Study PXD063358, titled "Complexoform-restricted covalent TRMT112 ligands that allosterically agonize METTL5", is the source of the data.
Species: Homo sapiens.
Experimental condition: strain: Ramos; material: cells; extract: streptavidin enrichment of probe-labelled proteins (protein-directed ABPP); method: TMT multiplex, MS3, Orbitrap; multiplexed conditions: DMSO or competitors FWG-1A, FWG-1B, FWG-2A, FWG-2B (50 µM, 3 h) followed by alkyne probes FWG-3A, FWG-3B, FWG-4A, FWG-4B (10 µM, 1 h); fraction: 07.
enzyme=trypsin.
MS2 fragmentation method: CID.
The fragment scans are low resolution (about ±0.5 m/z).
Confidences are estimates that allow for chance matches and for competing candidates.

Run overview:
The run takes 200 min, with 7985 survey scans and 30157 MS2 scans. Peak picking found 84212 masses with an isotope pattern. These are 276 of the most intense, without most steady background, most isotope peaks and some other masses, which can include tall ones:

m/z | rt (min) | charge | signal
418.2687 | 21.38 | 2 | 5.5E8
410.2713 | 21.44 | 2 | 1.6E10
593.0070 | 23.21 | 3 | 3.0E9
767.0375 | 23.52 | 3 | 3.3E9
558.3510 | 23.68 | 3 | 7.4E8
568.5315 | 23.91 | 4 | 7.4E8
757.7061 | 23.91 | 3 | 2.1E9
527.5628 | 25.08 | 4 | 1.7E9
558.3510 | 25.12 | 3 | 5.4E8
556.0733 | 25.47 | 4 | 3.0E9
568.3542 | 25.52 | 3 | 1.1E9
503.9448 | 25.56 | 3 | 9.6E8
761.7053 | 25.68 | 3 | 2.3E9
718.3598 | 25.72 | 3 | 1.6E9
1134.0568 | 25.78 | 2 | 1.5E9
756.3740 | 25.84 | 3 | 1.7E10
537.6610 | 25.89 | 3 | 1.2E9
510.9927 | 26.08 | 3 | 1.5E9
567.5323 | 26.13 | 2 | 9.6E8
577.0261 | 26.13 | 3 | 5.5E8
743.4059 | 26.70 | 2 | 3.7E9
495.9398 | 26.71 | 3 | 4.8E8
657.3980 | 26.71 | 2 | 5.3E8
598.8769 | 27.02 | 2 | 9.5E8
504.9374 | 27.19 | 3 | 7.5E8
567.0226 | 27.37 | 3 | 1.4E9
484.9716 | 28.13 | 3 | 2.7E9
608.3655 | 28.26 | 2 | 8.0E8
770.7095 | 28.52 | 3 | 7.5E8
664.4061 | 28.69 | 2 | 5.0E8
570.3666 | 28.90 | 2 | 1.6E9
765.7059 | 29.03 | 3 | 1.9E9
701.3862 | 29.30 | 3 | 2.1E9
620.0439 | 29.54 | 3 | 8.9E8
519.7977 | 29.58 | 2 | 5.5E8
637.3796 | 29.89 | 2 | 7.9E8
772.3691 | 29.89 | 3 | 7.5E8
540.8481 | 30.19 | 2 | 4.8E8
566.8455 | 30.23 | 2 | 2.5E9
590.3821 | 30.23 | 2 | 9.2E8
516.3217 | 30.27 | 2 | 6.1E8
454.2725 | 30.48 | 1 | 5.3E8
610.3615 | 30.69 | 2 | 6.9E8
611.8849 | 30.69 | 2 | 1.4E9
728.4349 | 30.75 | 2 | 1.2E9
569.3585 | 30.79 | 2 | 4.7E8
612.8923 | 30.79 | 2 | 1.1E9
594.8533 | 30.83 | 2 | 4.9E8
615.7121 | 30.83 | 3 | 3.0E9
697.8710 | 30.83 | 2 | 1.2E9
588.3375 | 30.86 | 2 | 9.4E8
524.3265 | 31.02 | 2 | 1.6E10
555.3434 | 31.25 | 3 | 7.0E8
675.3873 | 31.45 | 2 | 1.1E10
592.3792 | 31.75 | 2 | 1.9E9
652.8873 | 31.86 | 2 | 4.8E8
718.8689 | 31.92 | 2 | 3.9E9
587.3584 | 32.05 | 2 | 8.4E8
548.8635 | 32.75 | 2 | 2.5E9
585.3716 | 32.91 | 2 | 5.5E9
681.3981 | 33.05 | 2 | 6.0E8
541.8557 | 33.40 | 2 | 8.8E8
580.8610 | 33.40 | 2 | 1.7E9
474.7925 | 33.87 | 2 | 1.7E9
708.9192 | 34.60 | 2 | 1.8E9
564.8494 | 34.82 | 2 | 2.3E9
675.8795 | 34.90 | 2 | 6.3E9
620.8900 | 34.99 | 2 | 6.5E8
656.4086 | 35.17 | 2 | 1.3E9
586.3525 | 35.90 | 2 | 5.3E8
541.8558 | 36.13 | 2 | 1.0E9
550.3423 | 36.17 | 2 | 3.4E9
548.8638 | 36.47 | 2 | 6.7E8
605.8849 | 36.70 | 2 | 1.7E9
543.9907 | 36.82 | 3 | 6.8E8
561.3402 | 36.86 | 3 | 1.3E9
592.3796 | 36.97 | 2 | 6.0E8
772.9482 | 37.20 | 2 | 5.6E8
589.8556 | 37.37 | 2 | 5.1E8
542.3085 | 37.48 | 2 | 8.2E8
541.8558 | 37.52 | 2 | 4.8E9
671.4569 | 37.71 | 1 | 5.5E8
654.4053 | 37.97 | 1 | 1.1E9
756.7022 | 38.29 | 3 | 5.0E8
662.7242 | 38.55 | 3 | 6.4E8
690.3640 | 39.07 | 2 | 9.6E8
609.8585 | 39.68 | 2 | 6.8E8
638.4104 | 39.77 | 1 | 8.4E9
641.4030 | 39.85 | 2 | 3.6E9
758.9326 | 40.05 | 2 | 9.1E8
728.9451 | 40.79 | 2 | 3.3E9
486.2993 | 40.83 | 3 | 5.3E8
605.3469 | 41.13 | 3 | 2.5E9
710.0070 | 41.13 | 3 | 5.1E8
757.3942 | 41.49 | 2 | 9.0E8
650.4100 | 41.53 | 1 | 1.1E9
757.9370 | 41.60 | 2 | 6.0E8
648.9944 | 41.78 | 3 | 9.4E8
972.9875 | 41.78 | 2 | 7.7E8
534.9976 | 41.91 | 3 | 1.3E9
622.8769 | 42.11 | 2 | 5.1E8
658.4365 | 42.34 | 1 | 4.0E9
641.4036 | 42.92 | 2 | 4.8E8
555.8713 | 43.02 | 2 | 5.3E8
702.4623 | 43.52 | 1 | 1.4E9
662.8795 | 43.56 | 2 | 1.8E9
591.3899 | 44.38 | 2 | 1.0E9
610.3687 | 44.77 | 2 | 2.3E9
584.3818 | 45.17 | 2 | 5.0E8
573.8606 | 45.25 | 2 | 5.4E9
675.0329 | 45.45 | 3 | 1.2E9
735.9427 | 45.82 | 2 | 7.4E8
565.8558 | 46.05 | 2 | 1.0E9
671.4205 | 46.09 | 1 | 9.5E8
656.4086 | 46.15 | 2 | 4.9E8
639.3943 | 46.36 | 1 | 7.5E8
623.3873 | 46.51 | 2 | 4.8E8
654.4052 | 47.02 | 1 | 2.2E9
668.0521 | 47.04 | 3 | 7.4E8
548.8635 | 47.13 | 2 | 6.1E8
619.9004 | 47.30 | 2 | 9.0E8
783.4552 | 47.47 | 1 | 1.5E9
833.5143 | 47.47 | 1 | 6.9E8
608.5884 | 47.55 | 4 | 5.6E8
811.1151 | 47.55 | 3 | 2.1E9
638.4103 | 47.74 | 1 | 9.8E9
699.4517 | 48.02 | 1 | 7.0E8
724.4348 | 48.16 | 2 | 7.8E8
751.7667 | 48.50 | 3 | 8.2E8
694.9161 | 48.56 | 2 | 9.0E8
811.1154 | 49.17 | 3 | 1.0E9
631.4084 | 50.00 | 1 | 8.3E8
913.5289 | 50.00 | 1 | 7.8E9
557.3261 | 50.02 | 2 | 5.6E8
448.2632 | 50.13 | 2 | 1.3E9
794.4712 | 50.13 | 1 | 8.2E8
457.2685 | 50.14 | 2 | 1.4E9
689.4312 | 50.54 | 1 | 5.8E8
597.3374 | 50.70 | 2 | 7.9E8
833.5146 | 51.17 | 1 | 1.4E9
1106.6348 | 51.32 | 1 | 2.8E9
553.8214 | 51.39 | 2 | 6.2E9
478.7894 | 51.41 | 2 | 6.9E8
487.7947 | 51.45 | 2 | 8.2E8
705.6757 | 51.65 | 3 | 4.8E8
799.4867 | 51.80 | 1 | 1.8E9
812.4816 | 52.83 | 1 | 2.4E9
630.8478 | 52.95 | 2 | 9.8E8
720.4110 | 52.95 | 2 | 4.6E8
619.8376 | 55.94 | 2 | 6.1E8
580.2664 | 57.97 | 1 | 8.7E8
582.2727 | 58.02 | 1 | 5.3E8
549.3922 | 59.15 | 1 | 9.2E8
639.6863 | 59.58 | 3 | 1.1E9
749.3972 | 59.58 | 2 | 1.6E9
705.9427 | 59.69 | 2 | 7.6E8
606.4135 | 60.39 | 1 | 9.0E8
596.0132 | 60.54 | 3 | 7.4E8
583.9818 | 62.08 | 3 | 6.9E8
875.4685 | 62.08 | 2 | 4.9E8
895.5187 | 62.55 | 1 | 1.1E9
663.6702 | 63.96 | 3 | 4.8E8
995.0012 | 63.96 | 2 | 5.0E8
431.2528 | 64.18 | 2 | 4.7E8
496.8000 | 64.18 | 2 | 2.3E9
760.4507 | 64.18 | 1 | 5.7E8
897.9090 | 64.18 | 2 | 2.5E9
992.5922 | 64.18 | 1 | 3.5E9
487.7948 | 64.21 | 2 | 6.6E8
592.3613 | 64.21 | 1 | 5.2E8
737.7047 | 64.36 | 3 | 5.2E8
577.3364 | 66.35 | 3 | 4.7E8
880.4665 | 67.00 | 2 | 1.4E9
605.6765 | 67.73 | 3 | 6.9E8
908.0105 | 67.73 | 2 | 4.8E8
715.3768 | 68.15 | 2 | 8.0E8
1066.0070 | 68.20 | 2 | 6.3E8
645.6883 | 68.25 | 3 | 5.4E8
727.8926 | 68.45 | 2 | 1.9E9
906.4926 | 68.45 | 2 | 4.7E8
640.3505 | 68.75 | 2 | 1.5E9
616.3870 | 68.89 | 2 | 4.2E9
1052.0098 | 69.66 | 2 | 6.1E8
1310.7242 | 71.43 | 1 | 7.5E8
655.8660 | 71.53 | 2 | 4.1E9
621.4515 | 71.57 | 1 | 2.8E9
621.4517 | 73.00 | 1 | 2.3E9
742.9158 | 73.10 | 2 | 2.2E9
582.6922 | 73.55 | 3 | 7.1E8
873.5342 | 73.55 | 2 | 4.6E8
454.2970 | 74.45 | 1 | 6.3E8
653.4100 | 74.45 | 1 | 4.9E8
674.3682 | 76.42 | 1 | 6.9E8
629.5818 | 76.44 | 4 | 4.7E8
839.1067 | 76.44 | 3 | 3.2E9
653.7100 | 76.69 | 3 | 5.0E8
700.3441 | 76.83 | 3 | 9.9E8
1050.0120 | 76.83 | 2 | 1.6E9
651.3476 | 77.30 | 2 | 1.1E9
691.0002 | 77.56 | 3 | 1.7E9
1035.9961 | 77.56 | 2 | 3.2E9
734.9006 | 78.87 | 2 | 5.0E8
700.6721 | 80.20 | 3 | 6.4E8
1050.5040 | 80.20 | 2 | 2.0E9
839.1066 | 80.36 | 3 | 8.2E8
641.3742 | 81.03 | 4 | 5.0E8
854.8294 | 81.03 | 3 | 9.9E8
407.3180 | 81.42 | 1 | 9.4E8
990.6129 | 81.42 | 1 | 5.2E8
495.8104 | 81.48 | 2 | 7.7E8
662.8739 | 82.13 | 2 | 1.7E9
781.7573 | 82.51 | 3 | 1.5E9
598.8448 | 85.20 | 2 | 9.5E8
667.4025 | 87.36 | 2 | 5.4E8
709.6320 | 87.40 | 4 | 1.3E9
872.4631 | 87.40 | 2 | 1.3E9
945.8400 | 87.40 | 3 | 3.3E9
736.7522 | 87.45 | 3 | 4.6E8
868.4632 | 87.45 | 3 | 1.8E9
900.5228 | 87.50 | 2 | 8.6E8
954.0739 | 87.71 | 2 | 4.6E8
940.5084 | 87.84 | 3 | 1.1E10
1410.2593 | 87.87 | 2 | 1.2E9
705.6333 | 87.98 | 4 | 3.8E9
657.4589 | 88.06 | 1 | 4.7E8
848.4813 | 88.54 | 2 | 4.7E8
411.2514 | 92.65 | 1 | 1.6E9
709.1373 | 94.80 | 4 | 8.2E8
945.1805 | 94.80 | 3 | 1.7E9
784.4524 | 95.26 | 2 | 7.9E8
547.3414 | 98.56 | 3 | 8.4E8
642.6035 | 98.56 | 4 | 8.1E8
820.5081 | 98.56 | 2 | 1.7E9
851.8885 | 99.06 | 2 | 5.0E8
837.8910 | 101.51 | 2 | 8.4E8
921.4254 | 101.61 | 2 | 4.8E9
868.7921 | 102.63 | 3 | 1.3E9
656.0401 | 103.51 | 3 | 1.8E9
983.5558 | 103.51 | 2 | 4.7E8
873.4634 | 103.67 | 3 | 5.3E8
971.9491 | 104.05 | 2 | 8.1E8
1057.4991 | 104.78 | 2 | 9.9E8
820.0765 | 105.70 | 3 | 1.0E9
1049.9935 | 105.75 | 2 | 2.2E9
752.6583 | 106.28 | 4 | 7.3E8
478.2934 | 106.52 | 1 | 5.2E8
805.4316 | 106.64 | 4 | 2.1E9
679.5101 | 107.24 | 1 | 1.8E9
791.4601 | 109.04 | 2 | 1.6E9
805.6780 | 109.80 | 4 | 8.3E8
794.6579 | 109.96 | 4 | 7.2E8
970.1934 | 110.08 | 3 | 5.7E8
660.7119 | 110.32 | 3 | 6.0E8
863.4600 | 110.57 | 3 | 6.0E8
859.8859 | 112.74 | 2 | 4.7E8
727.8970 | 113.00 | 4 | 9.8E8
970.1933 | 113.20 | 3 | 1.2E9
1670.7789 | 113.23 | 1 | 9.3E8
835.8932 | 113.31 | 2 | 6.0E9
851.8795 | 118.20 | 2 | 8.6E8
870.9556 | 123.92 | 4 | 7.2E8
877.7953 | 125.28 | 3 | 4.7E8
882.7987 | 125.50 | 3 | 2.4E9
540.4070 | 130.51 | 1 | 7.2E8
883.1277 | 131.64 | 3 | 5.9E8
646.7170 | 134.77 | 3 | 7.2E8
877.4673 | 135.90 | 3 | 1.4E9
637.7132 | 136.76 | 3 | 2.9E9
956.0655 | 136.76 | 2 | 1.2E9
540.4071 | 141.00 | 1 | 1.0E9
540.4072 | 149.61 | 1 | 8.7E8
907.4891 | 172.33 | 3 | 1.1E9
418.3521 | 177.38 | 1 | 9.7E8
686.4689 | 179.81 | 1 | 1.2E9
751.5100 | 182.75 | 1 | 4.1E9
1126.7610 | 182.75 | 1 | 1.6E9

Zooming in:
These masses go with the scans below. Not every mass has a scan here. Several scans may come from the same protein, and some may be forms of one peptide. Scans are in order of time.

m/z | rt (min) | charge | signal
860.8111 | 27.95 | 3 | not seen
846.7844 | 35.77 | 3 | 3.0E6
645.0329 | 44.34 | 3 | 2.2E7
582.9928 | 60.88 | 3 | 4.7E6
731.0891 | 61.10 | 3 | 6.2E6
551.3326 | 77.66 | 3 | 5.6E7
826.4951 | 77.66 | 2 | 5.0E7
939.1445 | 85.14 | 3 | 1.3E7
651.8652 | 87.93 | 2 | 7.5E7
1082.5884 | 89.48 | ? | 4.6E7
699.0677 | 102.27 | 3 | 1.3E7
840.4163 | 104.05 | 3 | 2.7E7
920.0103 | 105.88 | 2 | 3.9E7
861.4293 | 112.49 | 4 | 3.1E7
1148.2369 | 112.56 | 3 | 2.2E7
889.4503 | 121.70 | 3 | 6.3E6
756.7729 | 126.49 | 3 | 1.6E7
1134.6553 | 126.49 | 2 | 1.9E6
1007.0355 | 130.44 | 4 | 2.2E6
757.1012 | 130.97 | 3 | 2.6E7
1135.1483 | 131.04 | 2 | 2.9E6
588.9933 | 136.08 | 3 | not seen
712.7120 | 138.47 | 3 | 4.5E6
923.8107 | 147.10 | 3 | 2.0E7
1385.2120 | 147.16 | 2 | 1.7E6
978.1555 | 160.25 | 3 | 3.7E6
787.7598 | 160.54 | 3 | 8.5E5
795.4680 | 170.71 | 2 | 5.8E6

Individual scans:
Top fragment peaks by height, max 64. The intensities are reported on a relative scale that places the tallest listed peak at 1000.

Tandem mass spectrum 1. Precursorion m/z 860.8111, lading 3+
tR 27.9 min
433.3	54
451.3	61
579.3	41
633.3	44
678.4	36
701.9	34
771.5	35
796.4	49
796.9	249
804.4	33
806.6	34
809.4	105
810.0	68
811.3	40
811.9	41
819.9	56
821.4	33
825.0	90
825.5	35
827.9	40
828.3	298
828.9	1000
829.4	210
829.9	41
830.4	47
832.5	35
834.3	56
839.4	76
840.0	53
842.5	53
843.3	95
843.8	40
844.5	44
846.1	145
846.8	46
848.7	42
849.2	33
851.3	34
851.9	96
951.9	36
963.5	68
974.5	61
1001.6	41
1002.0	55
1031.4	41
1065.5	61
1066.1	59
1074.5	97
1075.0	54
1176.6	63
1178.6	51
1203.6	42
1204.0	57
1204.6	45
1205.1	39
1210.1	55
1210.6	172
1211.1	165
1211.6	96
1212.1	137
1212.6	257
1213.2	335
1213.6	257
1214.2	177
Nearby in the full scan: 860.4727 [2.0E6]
Fragment ions: y1 +K[+304.2071] (451.3), y2 +Q (579.3), y3 +V (678.4), y4 +Q (806.6), y8 (1178.6), y12^2+ (809.4), y17^2+ (1074.5), b3 +[+304.2071]-QSL (633.3), b6 +TQT (963.5), b10^2+ (701.9), b16^2+ (1001.6)
Candidate peptides:
1. [+304.2071]-QSLTQTPGREPSTSQVQK[+304.2071]: probable

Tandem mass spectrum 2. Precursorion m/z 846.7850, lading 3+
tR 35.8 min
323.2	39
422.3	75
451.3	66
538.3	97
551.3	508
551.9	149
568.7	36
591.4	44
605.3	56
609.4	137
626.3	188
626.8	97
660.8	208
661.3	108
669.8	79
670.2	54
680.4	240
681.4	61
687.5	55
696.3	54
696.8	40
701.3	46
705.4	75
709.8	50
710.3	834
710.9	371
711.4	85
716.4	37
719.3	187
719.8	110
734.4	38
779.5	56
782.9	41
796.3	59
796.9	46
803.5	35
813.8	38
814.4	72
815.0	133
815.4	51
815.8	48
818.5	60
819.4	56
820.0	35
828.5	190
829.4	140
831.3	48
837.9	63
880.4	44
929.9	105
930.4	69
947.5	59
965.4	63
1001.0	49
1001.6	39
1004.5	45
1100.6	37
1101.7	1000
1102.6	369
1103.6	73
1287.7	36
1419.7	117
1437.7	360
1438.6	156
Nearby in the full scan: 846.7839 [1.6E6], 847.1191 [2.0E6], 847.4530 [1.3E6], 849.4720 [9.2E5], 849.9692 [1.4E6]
Fragment ions: y1 +K[+304.2071] (451.3), y2 +S (538.3), y3 +A (609.4), y4 +A (680.4), y5 +V (779.5), y7 +PA (947.5), y8 +G (1004.5), y9 +P (1101.7), y9^2+ (551.3), y11 +SV (1287.7), b8^2+ (568.7), b9^2+ +D (626.8), b10^2+ +S (669.8), b11 +V (1437.7), b11^2+ (719.3), b13^2+ +PG (796.3), b15^2+ +PA (880.4), b16^2+ +V (929.9), b17^2+ +A (965.4), b18^2+ +A (1001.0), y3-H2O (591.4), b10-H2O^2+ (660.8), b11-H2O (1419.7), b11-H2O^2+ (710.3), y4 isotope (681.4), y9 isotope (1102.6), b11 isotope (1438.6)
Candidate peptides:
1. [+304.2071]-ASYGHSQTDSVPGPAVAASK[+304.2071]: secure

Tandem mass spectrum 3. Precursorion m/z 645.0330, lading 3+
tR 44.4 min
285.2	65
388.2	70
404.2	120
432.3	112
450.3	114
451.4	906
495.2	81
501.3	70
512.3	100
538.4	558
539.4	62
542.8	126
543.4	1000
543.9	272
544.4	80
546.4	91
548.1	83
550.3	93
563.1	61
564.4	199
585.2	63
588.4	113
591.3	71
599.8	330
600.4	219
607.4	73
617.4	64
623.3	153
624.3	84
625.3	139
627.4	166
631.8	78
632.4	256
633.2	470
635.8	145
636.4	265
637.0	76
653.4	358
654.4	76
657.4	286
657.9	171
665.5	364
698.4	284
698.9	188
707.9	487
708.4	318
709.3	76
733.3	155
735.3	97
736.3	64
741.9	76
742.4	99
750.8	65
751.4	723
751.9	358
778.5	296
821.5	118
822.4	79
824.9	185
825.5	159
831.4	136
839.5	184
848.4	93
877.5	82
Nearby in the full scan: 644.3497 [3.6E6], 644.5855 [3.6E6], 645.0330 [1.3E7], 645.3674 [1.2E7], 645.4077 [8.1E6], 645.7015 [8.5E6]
Fragment ions: y1 +K[+304.2071] (451.4), y2 +S (538.4), y3 +D (653.4), y4^2+ +K[+304.2071] (543.4), y5^2+ +I (599.8), y6^2+ +D (657.4), y7^2+ +T (707.9), y8^2+ +S (751.4), y9^2+ +F (824.9), b3 +IGN (285.2), b4 +F (432.3), b7 +STD (735.3), b8 +I (848.4), b10^2+ +K[+304.2071]D (698.4), b11^2+ +S (741.9), y3-NH3 (636.4), b5-H2O (501.3), y2 isotope (539.4), y3 isotope (654.4)
Candidate peptides:
1. IGNFSTDIK[+304.2071]DSK[+304.2071]: secure

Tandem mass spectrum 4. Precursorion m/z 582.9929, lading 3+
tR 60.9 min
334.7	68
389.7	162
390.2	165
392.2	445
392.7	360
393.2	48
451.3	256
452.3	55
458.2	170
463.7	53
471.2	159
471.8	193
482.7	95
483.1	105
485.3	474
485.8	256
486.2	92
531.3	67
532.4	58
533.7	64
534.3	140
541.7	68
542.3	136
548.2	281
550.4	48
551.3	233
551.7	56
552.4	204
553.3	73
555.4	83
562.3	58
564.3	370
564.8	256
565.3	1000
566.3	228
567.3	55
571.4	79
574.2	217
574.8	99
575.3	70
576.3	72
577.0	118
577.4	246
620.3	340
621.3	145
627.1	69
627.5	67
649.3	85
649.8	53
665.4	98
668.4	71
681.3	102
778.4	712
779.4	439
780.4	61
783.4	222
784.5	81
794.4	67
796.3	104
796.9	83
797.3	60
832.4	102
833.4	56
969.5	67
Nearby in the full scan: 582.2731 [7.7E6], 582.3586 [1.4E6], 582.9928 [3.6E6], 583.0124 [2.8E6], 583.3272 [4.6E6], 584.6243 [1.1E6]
Fragment ions: y1 +K[+304.2071] (451.3), y3 +DD (681.3), y4 +P (778.4), y4^2+ (389.7), y5^2+ +W (483.1), y8^2+ +LHD (665.4), b3 +[+304.2071]-ILH (668.4), b3^2+ (334.7), b4 +D (783.4), b4^2+ (392.2), b5 +W (969.5), b5^2+ (485.3), b6^2+ +P (534.3), b8^2+ +DD (649.3), y2-H2O (548.2), p-H2O^3+ (577.0), y1 isotope (452.3), y4 isotope (779.4), b4 isotope (784.5)
Candidate peptides:
1. [+304.2071]-ILHDWPDDK[+304.2071]: secure

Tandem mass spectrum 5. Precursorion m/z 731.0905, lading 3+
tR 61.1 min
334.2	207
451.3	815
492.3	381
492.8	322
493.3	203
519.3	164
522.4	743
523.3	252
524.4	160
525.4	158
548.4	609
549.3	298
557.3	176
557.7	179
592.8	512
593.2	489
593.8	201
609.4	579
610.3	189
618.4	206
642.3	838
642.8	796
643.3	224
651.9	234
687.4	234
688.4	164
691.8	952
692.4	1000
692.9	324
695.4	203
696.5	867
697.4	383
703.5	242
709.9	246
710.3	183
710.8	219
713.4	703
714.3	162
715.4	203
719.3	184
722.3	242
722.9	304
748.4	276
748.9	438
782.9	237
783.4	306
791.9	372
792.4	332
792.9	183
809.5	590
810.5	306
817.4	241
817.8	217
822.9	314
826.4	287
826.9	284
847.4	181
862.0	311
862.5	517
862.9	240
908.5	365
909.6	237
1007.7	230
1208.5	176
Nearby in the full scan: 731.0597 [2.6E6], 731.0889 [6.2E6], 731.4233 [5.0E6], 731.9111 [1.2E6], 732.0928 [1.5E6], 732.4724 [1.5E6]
Fragment ions: y1 +K[+304.2071] (451.3), y2 +A (522.4), y3 +S (609.4), y4 +S (696.5), y5 +I (809.5), y6 +V (908.5), y7 +V (1007.7), b5 (847.4), b7^2+ +EH (557.3), b8^2+ +A (592.8), b9^2+ +V (642.3), b10^2+ +V (692.4), b11^2+ +I (748.9), b12^2+ +S (791.9), b4-NH3 (715.4), b12-H2O^2+ (782.9), b13-H2O^2+ (826.4), y2 isotope (523.3), y3 isotope (610.3), y4 isotope (697.4), y5 isotope (810.5), y6 isotope (909.6)
Candidate peptides:
1. [+304.2071]-ILNSDEHAVVISSAK[+304.2071]: secure

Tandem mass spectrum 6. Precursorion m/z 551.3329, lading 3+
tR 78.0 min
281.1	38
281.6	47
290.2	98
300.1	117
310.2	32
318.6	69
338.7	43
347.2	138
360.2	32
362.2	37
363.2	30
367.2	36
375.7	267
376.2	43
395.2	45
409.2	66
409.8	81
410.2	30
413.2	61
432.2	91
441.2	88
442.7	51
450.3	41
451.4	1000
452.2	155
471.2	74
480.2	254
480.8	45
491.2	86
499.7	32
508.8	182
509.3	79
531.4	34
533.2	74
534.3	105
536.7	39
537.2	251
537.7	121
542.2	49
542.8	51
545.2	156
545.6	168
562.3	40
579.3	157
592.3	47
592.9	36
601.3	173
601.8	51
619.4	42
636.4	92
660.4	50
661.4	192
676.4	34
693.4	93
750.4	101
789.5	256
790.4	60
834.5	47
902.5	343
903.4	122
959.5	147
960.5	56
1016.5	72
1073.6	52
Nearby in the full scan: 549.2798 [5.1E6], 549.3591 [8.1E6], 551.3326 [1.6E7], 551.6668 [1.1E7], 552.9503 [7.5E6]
Fragment ions: y1 +K[+304.2071] (451.4), y2 +Q (579.3), y2^2+ (290.2), y3 +G (636.4), y3^2+ (318.6), y4 +G (693.4), y4^2+ (347.2), y5 +G (750.4), y5^2+ (375.7), y6^2+ +I (432.2), b2 +[+304.2071]-IL (531.4), b3 +E (660.4), b4 +E (789.5), b5 +I (902.5), b6 +G (959.5), b6^2+ (480.2), b7 +G (1016.5), b7^2+ (508.8), b8 +G (1073.6), b8^2+ (537.2), b9^2+ +Q (601.3), y3-NH3 (619.4), y4-NH3 (676.4), b9-H2O^2+ (592.3), p-H2O^3+ (545.6), y1 isotope (452.2), b4 isotope (790.4), b5 isotope (903.4), b6 isotope (960.5)
Candidate peptides:
1. [+304.2071]-ILEEIGGGQK[+304.2071]: secure

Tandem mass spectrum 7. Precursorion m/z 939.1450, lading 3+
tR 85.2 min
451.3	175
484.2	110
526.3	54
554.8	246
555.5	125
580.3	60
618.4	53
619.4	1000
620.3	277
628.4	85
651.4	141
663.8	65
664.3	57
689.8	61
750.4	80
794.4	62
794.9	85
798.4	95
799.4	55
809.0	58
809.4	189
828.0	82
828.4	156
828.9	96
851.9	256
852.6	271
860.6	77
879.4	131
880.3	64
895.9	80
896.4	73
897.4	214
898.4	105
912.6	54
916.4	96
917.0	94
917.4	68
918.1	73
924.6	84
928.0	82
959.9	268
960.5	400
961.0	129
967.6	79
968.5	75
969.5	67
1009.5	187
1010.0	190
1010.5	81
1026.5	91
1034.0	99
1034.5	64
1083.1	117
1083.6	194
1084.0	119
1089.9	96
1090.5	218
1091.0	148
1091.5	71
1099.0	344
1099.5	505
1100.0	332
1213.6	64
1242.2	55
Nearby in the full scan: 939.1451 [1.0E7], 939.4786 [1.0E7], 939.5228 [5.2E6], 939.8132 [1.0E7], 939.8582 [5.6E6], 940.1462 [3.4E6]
Fragment ions: y1 +K[+304.2071] (451.3), y3 +PA (619.4), y4^2+ +K[+304.2071] (526.3), y5^2+ +G (554.8), y6^2+ +F (628.4), y11^2+ (916.4), y12^2+ +S (960.5), y13^2+ +V (1010.0), y14^2+ +F (1083.6), y17^3+ +GPY (828.4), b6 (651.4), b7 +F (798.4), b8 +V (897.4), b17^2+ (1099.5), b8-H2O (879.4), y10^2+ or y18^3+ (851.9), y3 isotope (620.3), b7 isotope (799.4), b8-H2O isotope (880.3), b8 isotope (898.4)
Candidate peptides:
1. DFAGPYFVSEDNM[+15.9949]AFGK[+304.2071]PAK[+304.2071]: secure

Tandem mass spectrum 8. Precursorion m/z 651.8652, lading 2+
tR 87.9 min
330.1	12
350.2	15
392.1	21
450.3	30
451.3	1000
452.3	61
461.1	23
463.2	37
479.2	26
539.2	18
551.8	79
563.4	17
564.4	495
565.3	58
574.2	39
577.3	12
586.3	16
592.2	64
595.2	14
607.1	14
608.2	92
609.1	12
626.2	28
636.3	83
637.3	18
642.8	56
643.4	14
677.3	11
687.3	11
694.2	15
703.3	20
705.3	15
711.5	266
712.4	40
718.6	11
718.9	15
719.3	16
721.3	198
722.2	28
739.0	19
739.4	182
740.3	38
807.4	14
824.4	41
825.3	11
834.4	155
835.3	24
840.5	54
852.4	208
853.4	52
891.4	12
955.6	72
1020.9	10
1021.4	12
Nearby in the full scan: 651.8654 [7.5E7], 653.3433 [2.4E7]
Fragment ions: y1 +K[+304.2071] (451.3), y2 +I (564.4), y3 +F (711.5), y4 +E (840.5), y5 +D (955.6), y6^2+ +F (551.8), b4 (463.2), b5 +E (592.2), b6 +F (739.4), b7 +I (852.4), b5-H2O (574.2), b6-H2O (721.3), b7-H2O (834.4), a7 (824.4), p-H2O^2+ (642.8), y1 isotope (452.3), y2 isotope (565.3), y3 isotope (712.4), b6-H2O isotope (722.2), b6 isotope (740.3), b7-H2O isotope (835.3), b7 isotope (853.4)
Candidate peptides:
1. ISFDEFIK[+304.2071]: secure

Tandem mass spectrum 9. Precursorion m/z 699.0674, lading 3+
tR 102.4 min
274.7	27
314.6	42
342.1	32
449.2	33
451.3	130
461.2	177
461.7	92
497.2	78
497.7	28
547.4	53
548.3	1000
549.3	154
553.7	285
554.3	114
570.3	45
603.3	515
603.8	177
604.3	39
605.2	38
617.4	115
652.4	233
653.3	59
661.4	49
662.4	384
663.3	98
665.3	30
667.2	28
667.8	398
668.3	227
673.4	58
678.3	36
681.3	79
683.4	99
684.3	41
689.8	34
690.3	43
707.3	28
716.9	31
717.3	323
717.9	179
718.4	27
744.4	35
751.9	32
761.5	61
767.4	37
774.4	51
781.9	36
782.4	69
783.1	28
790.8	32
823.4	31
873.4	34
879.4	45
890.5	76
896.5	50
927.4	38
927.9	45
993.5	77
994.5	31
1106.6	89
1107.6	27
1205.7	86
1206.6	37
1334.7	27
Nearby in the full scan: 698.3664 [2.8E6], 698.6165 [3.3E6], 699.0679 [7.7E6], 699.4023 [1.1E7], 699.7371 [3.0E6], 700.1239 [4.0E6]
Fragment ions: y1 +K[+304.2071] (451.3), y2 +P (548.3), y2^2+ (274.7), y3 +N (662.4), y4 +V (761.5), y5 +E (890.5), b3 +[+304.2071]-YAL (652.4), b6 +PED (993.5), b6^2+ (497.2), b7 +L (1106.6), b7^2+ (553.7), b8 +V (1205.7), b8^2+ (603.3), b9 +E (1334.7), b9^2+ (667.8), b10^2+ +V (717.3), b11^2+ +N (774.4), y2 isotope (549.3), b3 isotope (653.3), y3 isotope (663.3), b6 isotope (994.5), b7 isotope (1107.6), b8 isotope (1206.6)
Candidate peptides:
1. [+304.2071]-YALPEDLVEVNPK[+304.2071]: secure

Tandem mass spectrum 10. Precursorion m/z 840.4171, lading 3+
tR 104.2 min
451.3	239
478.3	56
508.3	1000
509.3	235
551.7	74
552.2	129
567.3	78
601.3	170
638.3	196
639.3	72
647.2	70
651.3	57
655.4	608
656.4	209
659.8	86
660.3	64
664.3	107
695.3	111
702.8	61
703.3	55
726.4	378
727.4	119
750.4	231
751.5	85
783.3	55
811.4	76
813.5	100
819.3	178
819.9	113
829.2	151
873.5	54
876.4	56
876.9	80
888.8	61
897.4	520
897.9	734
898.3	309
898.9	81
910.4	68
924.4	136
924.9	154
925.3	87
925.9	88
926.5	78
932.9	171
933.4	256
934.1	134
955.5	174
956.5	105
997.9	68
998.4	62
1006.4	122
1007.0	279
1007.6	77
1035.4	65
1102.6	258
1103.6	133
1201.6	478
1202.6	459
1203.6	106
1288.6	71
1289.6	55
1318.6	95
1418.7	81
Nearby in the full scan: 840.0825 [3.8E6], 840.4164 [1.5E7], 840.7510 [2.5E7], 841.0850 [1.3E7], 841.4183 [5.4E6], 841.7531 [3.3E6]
Fragment ions: y1 +K[+304.2071] (451.3), y2 +G (508.3), y3 +F (655.4), y4 +A (726.4), y5 +M[+15.9949] (873.5), y9 (1318.6), y9^2+ (659.8), y11^2+ +FV (783.3), b2 +[+304.2071]-DF (567.3), b3 +A (638.3), b4 +G (695.3), b6 +PY (955.5), b6^2+ (478.3), b8 +FV (1201.6), b8^2+ (601.3), b9 +S (1288.6), b13^2+ (897.9), b14^2+ +A (933.4), b15^2+ +F (1006.4), b16^2+ +G (1035.4), y7 or b7 (1102.6), y2 isotope (509.3), b3 isotope (639.3), y3 isotope (656.4), y4 isotope (727.4), b6 isotope (956.5), b9 isotope (1289.6)
Candidate peptides:
1. [+304.2071]-DFAGPYFVSEDNM[+15.9949]AFGK[+304.2071]: secure

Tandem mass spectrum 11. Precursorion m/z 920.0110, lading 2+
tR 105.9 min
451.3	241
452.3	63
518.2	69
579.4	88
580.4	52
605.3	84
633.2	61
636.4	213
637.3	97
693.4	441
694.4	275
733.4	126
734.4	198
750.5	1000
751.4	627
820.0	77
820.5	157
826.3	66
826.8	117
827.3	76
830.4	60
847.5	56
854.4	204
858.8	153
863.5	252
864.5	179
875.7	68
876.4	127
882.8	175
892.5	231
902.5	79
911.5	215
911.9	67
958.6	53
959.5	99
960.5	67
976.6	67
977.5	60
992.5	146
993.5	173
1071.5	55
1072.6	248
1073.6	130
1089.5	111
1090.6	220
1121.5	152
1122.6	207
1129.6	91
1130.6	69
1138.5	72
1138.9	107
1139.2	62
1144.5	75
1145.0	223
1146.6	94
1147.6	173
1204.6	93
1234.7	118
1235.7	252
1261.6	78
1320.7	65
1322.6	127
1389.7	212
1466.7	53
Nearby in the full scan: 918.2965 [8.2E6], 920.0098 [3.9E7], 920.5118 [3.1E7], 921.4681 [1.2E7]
Compared with scan 6, the neutral mass is about 187.03 Da heavier. Shared peaks include that scan's y1, y2, y3, y4 and y5. Moved by the same mass: scan 6's b3 to 847.5 (b7 here), b4 to 976.6 (b8 here), b5 to 1089.5 (b9 here), b6 to 1146.6 (b10 here).
Fragment ions: y1 +K[+304.2071] (451.3), y2 +Q (579.4), y3 +G (636.4), y4 +G (693.4), y5 +G (750.5), y6 +I (863.5), y7 +E (992.5), y8 +E (1121.5), y9 +L (1234.7), b5 (605.3), b7 +LE (847.5), b8 +E (976.6), b9 +I (1089.5), b10 +G (1146.6), y5-NH3 (733.4), b7-NH3 (830.4), b8-H2O (958.6), b8-NH3 (959.5), b9-H2O (1071.5), b9-NH3 (1072.6), b10-NH3 (1129.6), y1 isotope (452.3), y3 isotope (637.3), y5 isotope (751.4), y6 isotope (864.5), b8-NH3 isotope (960.5), b9-NH3 isotope (1073.6), b10-NH3 isotope (1130.6)
Candidate peptides:
1. YTLNILEEIGGGQK[+304.2071]: secure

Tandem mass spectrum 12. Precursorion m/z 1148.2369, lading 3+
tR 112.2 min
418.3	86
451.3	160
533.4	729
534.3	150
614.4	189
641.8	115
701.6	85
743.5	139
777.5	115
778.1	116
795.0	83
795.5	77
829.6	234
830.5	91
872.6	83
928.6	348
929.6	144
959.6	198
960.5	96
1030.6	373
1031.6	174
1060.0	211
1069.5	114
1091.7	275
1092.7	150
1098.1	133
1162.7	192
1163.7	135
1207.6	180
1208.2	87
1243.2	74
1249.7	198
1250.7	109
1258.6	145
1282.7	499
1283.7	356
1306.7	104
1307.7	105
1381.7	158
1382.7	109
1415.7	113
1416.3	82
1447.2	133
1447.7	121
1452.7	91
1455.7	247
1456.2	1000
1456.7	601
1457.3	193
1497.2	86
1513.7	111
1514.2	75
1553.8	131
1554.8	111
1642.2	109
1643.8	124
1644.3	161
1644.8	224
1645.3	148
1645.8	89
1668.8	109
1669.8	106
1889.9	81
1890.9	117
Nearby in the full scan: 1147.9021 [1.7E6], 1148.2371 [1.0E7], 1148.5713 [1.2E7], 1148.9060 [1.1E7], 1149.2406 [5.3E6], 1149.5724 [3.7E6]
Fragment ions: y1 +K[+304.2071] (451.3), y2 +Y (614.4), y3 +E (743.5), y4 +E (872.6), y5 +S (959.6), y6 +A (1030.6), y8 +HD (1282.7), y8^2+ (641.8), y9 +V (1381.7), y10 +A (1452.7), y11 +T (1553.8), y11^2+ (777.5), y12 +D (1668.8), y21^2+ (1307.7), y24^2+ +PAQ (1455.7), b1 +[+304.2071]-L (418.3), b2 +D (533.4), b4 +PA (701.6), b5 +Q (829.6), b6 +V (928.6), b7 +Y (1091.7), b8 +A (1162.7), b10 +SG (1306.7), b13^2+ +PNA (795.0), b15 +WD (1889.9), y16-H2O^2+ (1060.0), b2 isotope (534.3), b5 isotope (830.5), b6 isotope (929.6), y5 isotope (960.5), b7 isotope (1092.7), b8 isotope (1163.7), y8 isotope (1283.7), y9 isotope (1382.7), y11 isotope (1554.8), y12 isotope (1669.8), b15 isotope (1890.9)
Candidate peptides:
1. [+304.2071]-LDPAQVYASGPNAWDTAVHDASEEYK[+304.2071]: secure

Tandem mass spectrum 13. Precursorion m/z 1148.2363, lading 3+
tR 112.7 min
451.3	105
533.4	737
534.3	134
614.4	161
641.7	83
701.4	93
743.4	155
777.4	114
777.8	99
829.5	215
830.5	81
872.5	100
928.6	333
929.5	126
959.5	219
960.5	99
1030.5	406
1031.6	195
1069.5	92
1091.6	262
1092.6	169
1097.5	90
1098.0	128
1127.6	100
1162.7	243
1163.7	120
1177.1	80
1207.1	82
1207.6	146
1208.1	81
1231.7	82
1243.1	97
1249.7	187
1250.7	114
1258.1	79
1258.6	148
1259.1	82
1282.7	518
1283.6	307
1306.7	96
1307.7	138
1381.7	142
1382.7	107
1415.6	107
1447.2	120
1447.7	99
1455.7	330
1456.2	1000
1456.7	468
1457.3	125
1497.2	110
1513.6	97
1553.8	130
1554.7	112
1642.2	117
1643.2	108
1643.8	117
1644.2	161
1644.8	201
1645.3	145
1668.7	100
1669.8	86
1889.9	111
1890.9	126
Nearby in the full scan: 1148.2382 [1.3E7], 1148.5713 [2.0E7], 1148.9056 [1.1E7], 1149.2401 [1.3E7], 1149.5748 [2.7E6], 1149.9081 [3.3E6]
The same precursor as scan 12. Recurring here: that scan's y5, y6, y8, y9, y11, y12, y21^2+ and y24^2+.
Fragment ions: y1 +K[+304.2071] (451.3), y2 +Y (614.4), y3 +E (743.4), y4 +E (872.5), y5 +S (959.5), y6 +A (1030.5), y8 +HD (1282.7), y9 +V (1381.7), y11 +TA (1553.8), y12 +D (1668.7), y17^2+ (1098.0), y20^2+ +YAS (1258.6), y21^2+ +V (1307.7), y24^2+ +PAQ (1456.2), y25^2+ +D (1513.6), b2 +[+304.2071]-LD (533.4), b4 +PA (701.4), b5 +Q (829.5), b6 +V (928.6), b7 +Y (1091.6), b8 +A (1162.7), b9 +S (1249.7), b10 +G (1306.7), b15 (1889.9), b20^2+ (1207.6), b21^2+ +A (1243.1), b24^2+ +SEE (1415.6), b25^2+ +Y (1497.2), y7-H2O (1127.6), b9-H2O (1231.7), b2 isotope (534.3), b5 isotope (830.5), b6 isotope (929.5), y5 isotope (960.5), b7 isotope (1092.6), b8 isotope (1163.7), b9 isotope (1250.7), y8 isotope (1283.6), y9 isotope (1382.7), y11 isotope (1554.7), y12 isotope (1669.8), b15 isotope (1890.9)
Candidate peptides:
1. [+304.2071]-LDPAQVYASGPNAWDTAVHDASEEYK[+304.2071]: secure

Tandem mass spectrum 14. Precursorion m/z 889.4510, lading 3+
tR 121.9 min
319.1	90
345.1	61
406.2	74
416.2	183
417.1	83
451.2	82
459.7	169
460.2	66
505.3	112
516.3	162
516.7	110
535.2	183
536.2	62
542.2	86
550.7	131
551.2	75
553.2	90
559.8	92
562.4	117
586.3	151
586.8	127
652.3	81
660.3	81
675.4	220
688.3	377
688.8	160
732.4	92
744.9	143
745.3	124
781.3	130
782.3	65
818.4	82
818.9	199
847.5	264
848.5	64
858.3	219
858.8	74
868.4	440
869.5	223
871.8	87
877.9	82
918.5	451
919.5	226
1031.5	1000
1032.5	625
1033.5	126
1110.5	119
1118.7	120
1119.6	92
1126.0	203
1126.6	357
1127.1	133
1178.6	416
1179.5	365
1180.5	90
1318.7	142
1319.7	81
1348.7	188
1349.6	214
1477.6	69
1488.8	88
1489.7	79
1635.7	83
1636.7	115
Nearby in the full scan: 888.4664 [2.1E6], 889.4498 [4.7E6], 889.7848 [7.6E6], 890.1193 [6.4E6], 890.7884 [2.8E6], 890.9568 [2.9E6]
Fragment ions: y2 +HY (319.1), y3 +P (416.2), y4 +H (553.2), y5 +V (652.3), y6 +E (781.3), y7 +S (868.4), y9 +FY (1178.6), y11 +GL (1348.7), y12 +E (1477.6), y14 +SA (1635.7), b1 +[+304.2071]-T (406.2), b2 +V (505.3), b3 +G (562.4), b5 +LG (732.4), b6 +D (847.5), b7 +A (918.5), b9 +IS (1118.7), b9^2+ (559.8), b11 +AE (1318.7), b11^2+ (660.3), b12^2+ +G (688.3), b13 +L (1488.8), b13^2+ (744.9), b19^2+ (1126.0), y4-H2O (535.2), y8^2+ or b8^2+ (516.3), y14^2+ or b14^2+ (818.4), y8 or b8 (1031.5), y4-H2O isotope (536.2), y6 isotope (782.3), b6 isotope (848.5), y7 isotope (869.5), b7 isotope (919.5), b9 isotope (1119.6), y9 isotope (1179.5), b11 isotope (1319.7), b13 isotope (1489.7)
Candidate peptides:
1. [+304.2071]-TVGLGDAISAEGLFYSEVHPHY: secure

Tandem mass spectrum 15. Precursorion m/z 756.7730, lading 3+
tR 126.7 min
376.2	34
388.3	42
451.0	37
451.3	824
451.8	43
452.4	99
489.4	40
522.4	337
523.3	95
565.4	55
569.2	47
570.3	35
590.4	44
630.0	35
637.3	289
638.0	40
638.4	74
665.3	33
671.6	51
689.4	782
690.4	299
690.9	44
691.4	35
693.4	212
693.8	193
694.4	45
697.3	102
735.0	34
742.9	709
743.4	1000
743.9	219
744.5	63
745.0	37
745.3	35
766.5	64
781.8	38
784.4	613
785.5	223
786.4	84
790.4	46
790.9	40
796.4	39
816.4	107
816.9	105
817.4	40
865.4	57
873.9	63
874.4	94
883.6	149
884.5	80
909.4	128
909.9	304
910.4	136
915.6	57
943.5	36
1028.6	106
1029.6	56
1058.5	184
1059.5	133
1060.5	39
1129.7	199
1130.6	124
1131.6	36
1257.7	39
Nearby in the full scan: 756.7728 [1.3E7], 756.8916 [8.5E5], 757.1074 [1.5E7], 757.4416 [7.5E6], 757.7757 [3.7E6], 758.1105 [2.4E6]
Fragment ions: y1 +K[+304.2071] (451.3), y2 +A (522.4), y3 +D (637.3), y4 +F (784.4), y5 +V (883.6), y11^2+ (790.4), b1 +[+304.2071]-A (376.2), b2 +L (489.4), b3 +T (590.4), b4 +V (689.4), b6 +PE (915.6), b7 +L (1028.6), b8 +T (1129.7), b8^2+ (565.4), b9 +Q (1257.7), b10^2+ +Q (693.4), b11^2+ +V (743.4), b12^2+ +F (816.4), b13^2+ +D (874.4), b14^2+ +A (909.9), y4-H2O (766.5), y2 isotope (523.3), b4 isotope (690.4), y4 isotope (785.5), y5 isotope (884.5), b7 isotope (1029.6), b8 isotope (1130.6)
Candidate peptides:
1. [+304.2071]-ALTVPELTQQVFDAK[+304.2071]: secure

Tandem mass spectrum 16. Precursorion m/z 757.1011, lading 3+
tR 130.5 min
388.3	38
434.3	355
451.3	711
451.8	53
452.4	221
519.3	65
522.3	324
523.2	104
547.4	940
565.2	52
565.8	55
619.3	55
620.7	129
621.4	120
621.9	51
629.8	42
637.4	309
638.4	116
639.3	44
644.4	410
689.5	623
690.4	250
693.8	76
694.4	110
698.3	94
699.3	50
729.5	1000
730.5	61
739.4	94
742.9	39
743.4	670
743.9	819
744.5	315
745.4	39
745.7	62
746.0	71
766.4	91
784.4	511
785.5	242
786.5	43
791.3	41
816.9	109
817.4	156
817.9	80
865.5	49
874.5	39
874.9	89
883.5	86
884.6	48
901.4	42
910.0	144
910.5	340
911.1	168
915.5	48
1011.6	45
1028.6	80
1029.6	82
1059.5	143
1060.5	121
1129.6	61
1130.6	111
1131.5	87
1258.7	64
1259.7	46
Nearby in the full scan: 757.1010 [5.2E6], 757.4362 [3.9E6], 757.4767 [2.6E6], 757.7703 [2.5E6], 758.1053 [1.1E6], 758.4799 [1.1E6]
Compared with scan 15, this peptide measures about 0.98 Da heavier. The peaks in common include scan 15's b6, b7, b8, y1, y2, y3, y4 and y5.
Fragment ions: y1 +K[+304.2071] (451.3), y2 +A (522.3), y3 +D (637.4), y4 +F (784.4), y5 +V (883.5), y6 +Q (1011.6), y8^2+ +TQ[+0.9840] (621.4), b4 (689.5), b6 +PE (915.5), b7 +L (1028.6), b8 +T (1129.6), b9 +Q[+0.9840] (1258.7), b9^2+ (629.8), b10^2+ +Q (694.4), b11^2+ +V (743.9), b12^2+ +F (817.4), b13^2+ +D (874.9), b14^2+ +A (910.5), y1-NH3 (434.3), y3-H2O (619.3), y4-H2O (766.4), y2 isotope (523.2), y3 isotope (638.4), b4 isotope (690.4), y4 isotope (785.5), y5 isotope (884.6), b9 isotope (1259.7)
Candidate peptides:
1. [+304.2071]-ALTVPELTQ[+0.9840]QVFDAK[+304.2071]: probable

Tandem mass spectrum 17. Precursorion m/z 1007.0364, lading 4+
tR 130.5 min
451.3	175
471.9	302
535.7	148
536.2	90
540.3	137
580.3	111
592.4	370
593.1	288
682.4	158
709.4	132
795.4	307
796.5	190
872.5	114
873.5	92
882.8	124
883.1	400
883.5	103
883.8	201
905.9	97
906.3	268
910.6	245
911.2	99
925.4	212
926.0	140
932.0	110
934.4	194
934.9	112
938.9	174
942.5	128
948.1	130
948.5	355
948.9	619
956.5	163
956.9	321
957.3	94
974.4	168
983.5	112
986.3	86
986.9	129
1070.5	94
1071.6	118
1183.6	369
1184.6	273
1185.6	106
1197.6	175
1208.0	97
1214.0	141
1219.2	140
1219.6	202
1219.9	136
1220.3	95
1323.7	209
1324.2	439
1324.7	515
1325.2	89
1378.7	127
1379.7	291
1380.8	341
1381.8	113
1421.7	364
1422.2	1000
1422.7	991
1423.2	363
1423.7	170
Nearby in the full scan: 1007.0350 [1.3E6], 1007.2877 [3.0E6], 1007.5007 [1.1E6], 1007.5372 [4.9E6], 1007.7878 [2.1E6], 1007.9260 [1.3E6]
Fragment ions: y1 +K[+304.2071] (451.3), y2 +E (580.3), y3 +E (709.4), y4 +Y (872.5), y17^2+ (1324.2), y17^3+ (883.1), y19^2+ +PV (1422.2), y19^3+ (948.5), b3 +[+304.2071]-VDY (682.4), b4 +I (795.4), b5 +M[+15.9949] (942.5), b5^2+ (471.9), b6 +Q (1070.5), b7 +L (1183.6), b9 +PV (1379.7), b13^2+ (905.9), y5-H2O (983.5), b14-H2O^2+ (932.0), b4 isotope (796.5), b7 isotope (1184.6)
Candidate peptides:
1. [+304.2071]-VDYIM[+15.9949]QLPVPM[+15.9949]DAALNK[+304.2071]EELLEYEEK[+304.2071]: probable

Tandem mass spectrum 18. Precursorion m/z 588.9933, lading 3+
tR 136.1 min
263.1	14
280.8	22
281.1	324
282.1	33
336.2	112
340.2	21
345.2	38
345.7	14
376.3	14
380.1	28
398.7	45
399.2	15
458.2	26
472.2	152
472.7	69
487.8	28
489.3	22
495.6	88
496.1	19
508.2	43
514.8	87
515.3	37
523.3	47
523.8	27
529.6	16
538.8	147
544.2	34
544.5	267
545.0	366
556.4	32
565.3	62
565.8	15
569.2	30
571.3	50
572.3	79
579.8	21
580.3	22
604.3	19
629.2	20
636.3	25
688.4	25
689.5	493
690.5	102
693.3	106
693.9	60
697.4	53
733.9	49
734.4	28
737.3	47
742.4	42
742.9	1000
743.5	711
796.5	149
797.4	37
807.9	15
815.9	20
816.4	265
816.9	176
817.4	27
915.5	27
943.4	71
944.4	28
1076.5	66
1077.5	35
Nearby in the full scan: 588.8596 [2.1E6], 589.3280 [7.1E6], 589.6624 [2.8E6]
Relative to scan 15, the neutral mass is about 503.34 Da lighter. Shared peaks include scan 15's b1, b2, b4, b6, b8^2+, b10^2+, b11^2+ and b12^2+. Shifted by that mass: that scan's y4 to 281.1 (y2 here), y5 to 380.1 (y3 here).
Fragment ions: y2 +FD (281.1), y3 +V (380.1), y4 +Q (508.2), y5 +Q (636.3), y6 +T (737.3), y9 +PEL (1076.5), b1 +[+304.2071]-A (376.3), b2 +L (489.3), b4 +TV (689.5), b6 +PE (915.5), b7^2+ +L (514.8), b8^2+ +T (565.3), b10^2+ +QQ (693.3), b11^2+ +V (742.9), b12^2+ +F (816.4), b3-H2O (572.3), b4 isotope (690.5), y9 isotope (1077.5)
Candidate peptides:
1. [+304.2071]-ALTVPELTQQVFD: probable

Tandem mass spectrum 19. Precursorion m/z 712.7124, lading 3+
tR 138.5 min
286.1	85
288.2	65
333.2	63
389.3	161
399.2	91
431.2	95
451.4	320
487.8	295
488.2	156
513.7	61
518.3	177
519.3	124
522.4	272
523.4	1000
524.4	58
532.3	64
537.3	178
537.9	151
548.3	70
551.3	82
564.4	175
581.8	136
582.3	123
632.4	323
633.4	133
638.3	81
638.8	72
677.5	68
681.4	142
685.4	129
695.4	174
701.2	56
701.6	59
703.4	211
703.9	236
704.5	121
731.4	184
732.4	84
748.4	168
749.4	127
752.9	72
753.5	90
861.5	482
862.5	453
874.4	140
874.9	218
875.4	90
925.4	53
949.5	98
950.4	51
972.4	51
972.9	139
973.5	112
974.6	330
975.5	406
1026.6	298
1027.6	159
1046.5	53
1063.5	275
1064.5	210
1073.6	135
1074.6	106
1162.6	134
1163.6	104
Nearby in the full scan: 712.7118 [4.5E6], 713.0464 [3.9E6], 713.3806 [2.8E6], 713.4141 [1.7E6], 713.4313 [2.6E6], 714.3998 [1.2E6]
Fragment ions: y2 +LR (288.2), y3 +T (389.3), y5 +NE (632.4), y6 +V (731.4), y7 +W[+31.9898] (949.5), y8 +N (1063.5), y8^2+ (532.3), y9 +V (1162.6), y9^2+ (581.8), y10^2+ +I (638.3), b4 (748.4), b5 +I (861.5), b6 +I (974.6), b7 +V (1073.6), b7^2+ (537.3), b9^2+ +NW[+31.9898] (703.9), b12^2+ +VNE (874.4), y8-NH3 (1046.5), y8-H2O^2+ (523.4), b14-H2O^2+ (972.4), y4 or b2 (518.3), y6 isotope (732.4), y7 isotope (950.4), y8 isotope (1064.5), b7 isotope (1074.6), y9 isotope (1163.6)
Candidate peptides:
1. [+304.2071]-VNDDIIVNW[+31.9898]VNETLR: probable

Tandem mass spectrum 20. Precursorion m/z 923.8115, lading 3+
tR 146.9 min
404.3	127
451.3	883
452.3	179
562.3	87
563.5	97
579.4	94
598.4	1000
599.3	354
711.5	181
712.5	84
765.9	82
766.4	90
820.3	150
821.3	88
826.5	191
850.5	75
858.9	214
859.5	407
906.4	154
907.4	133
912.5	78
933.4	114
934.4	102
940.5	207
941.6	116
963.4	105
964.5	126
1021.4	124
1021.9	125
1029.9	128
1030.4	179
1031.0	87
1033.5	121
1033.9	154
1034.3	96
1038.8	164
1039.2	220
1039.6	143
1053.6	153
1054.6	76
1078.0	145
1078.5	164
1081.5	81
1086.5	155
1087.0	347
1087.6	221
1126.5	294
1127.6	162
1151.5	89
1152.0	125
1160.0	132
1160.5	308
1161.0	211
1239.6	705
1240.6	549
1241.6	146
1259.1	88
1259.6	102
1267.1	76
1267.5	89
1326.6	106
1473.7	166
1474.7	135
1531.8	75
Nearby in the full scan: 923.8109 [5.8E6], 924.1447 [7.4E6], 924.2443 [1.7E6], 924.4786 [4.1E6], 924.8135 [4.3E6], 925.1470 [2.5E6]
Fragment ions: y1 +K[+304.2071] (451.3), y2 +F (598.4), y3 +L (711.5), y4 +D (826.5), y5 +N (940.5), y6 +L (1053.6), y10^2+ (766.4), b1 +[+304.2071]-V (404.3), b6 (906.4), b7 +G (963.4), b8 +Y (1126.5), b9 +I (1239.6), b10 +S (1326.6), b11 +F (1473.7), b13^2+ +NE (858.9), b16^2+ +LND (1030.4), b17^2+ +L (1087.0), b18^2+ +F (1160.5), y1 isotope (452.3), y2 isotope (599.3), y3 isotope (712.5), y5 isotope (941.6), y6 isotope (1054.6), b8 isotope (1127.6), b9 isotope (1240.6), b11 isotope (1474.7)
Candidate peptides:
1. [+304.2071]-VDTDGNGYISFNELNDLFK[+304.2071]: secure

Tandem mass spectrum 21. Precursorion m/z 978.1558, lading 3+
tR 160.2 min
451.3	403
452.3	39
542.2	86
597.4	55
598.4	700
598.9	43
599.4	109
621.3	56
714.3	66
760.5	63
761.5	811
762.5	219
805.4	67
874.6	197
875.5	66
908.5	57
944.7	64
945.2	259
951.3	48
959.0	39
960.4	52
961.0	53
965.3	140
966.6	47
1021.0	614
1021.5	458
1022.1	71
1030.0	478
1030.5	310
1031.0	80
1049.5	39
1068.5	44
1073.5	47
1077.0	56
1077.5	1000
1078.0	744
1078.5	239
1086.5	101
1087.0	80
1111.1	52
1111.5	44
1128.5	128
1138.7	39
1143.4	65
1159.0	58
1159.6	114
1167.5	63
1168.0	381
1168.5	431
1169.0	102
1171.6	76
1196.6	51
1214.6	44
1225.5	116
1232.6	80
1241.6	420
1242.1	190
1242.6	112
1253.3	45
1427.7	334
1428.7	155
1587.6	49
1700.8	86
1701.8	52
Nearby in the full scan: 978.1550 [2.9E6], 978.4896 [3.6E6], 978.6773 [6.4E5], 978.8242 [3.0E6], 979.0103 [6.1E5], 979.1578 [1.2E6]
Fragment ions: y1 +K[+304.2071] (451.3), y2 +F (598.4), y3 +Y (761.5), y4 +L (874.6), y7 +EQT (1232.6), y15^2+ (1171.6), b6 (965.3), b7 +Y (1128.5), b9 +LW (1427.7), b9^2+ (714.3), b10 +C[+57.0215] (1587.6), b11 +I (1700.8), b14^2+ +EQT (1030.0), b15^2+ +L (1086.5), b16^2+ +Y (1168.5), y7-H2O (1214.6), b14-H2O^2+ (1021.0), b15-H2O^2+ (1077.5), b16-H2O^2+ (1159.0), b8 or b17^2+ (1241.6), y1 isotope (452.3), y3 isotope (762.5), y4 isotope (875.5), b9 isotope (1428.7), b11 isotope (1701.8)
Candidate peptides:
1. [+304.2071]-GETDEEYLWC[+57.0215]IEQTLYFK[+304.2071]: secure

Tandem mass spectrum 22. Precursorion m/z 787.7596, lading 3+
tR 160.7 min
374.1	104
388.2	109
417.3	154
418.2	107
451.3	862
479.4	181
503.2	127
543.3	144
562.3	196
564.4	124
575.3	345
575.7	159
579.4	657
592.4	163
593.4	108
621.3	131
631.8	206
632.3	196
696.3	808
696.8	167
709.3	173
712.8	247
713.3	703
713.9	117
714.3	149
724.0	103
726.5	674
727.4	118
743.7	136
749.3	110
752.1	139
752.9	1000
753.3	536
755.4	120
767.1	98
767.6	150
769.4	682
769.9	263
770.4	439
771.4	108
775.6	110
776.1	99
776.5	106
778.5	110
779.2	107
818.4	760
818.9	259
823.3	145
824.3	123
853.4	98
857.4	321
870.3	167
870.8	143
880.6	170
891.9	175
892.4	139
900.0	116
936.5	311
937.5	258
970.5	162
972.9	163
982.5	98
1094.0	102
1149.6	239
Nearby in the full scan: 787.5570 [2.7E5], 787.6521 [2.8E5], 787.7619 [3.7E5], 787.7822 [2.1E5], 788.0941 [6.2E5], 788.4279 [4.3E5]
Fragment ions: y1 +K[+304.2071] (451.3), y2 +Q (579.4), y3 +F (726.5), y4 +M (857.4), y5 +L (970.5), y8^2+ +K[+304.2071]LE (823.3), y9^2+ +D (880.6), b3 +[+42.0106]-MEA (374.1), b4 +E (503.2), b7 +VDK[+304.2071] (1149.6), b7^2+ (575.3), b8^2+ +L (631.8), b9^2+ +E (696.3), b10^2+ +L (752.9), b11^2+ +M (818.4), b12^2+ +F (891.9), y2-NH3 (562.3), y3 isotope (727.4)
Candidate peptides:
1. [+42.0106]-MEAEVDK[+304.2071]LELMFQK[+304.2071]: secure

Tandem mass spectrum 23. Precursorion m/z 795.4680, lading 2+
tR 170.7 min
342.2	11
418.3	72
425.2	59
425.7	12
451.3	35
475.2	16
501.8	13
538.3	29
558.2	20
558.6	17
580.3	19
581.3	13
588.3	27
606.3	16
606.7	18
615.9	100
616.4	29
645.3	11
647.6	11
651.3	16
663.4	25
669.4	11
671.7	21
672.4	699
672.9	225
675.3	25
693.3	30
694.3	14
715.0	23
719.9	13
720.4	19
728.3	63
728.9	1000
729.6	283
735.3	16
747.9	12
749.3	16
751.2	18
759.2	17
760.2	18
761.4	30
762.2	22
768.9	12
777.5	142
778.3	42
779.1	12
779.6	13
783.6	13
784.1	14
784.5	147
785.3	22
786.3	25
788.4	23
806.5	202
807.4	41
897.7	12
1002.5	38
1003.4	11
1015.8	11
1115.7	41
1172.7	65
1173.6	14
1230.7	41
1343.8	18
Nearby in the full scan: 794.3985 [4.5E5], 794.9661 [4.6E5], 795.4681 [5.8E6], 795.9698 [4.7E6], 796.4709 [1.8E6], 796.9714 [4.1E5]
Fragment ions: y7 (784.5), y11 (1172.7), b1 +[+304.2071]-I (418.3), b4 +STS (693.3), b5 +L (806.5), b7 +PV (1002.5), b8 +L (1115.7), b9 +D (1230.7), b4-H2O (675.3), b5-H2O (788.4), b4 isotope (694.3), y7 isotope (785.3), b5 isotope (807.4), b7 isotope (1003.4), y11 isotope (1173.6)
Candidate peptides:
1. [+304.2071]-ISTSLPVLDLID: probable

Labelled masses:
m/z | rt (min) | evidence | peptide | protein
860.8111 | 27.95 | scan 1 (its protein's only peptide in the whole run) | [+304.2071]-QSLTQTPGREPSTSQVQK[+304.2071] | ARHGAP19 (rests on one peptide)
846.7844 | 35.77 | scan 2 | [+304.2071]-ASYGHSQTDSVPGPAVAASK[+304.2071] | DGKH
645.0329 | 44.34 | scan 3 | IGNFSTDIK[+304.2071]DSK[+304.2071] | LCP1
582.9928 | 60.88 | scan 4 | [+304.2071]-ILHDWPDDK[+304.2071] | ASMTL
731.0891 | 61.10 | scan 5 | [+304.2071]-ILNSDEHAVVISSAK[+304.2071] | DGKH
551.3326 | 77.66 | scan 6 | [+304.2071]-ILEEIGGGQK[+304.2071] | LCP1
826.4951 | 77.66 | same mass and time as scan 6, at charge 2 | [+304.2071]-ILEEIGGGQK[+304.2071] | LCP1
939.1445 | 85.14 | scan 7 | DFAGPYFVSEDNM[+15.9949]AFGK[+304.2071]PAK[+304.2071] | TMEM222
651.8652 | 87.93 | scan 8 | ISFDEFIK[+304.2071] | LCP1
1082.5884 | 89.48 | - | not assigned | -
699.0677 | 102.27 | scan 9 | [+304.2071]-YALPEDLVEVNPK[+304.2071] | LCP1
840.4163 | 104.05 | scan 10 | [+304.2071]-DFAGPYFVSEDNM[+15.9949]AFGK[+304.2071] | TMEM222
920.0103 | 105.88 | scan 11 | YTLNILEEIGGGQK[+304.2071] | LCP1
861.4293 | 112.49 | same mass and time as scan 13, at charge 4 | [+304.2071]-LDPAQVYASGPNAWDTAVHDASEEYK[+304.2071] | TMEM222
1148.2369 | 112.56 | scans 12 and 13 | [+304.2071]-LDPAQVYASGPNAWDTAVHDASEEYK[+304.2071] | TMEM222
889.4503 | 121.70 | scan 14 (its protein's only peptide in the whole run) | [+304.2071]-TVGLGDAISAEGLFYSEVHPHY | ADPGK (rests on one peptide)
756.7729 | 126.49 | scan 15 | [+304.2071]-ALTVPELTQQVFDAK[+304.2071] | TUBB
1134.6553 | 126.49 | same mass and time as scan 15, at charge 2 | [+304.2071]-ALTVPELTQQVFDAK[+304.2071] | TUBB
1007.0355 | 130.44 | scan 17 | [+304.2071]-VDYIM[+15.9949]QLPVPM[+15.9949]DAALNK[+304.2071]EELLEYEEK[+304.2071] | USP5
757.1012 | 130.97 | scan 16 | [+304.2071]-ALTVPELTQ[+0.9840]QVFDAK[+304.2071] | TUBB
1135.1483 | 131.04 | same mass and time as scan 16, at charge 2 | [+304.2071]-ALTVPELTQ[+0.9840]QVFDAK[+304.2071] | TUBB
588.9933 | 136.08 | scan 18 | [+304.2071]-ALTVPELTQQVFD | TUBB
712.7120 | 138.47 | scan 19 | [+304.2071]-VNDDIIVNW[+31.9898]VNETLR | LCP1
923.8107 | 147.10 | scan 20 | [+304.2071]-VDTDGNGYISFNELNDLFK[+304.2071] | LCP1
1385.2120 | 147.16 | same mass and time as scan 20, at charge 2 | [+304.2071]-VDTDGNGYISFNELNDLFK[+304.2071] | LCP1
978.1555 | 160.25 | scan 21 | [+304.2071]-GETDEEYLWC[+57.0215]IEQTLYFK[+304.2071] | AHCY
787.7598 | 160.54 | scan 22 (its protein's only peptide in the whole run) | [+42.0106]-MEAEVDK[+304.2071]LELMFQK[+304.2071] | SKA2 (rests on one peptide)
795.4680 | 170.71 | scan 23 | [+304.2071]-ISTSLPVLDLID | LCP1 (or a close relative)

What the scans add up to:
- Scans 2 and 5: 2 peptides of Diacylglycerol kinase eta (DGKH, Q86XP1). These scans cover residues 499-513 and 690-709 of its 1220 residues.
- Scans 3, 6, 8, 9, 11, 19, 20 and 23: 8 peptides of Plastin-2 (LCP1, P13796). These scans cover residues 21-39, 69-76, 286-297, 502-530, 546-557 and 598-610 of its 627 residues. 1 of the peptides could also come from a close relative.
- Scans 7, 10, 12 and 13: 3 peptides of Transmembrane protein 222 (TMEM222, Q9H0R3). These scans cover residues 85-104 and 108-133 of its 208 residues.
- Scans 15, 16 and 18: 2 peptides of Tubulin beta chain (TUBB, P07437). These scans cover residues 283-297 of its 444 residues.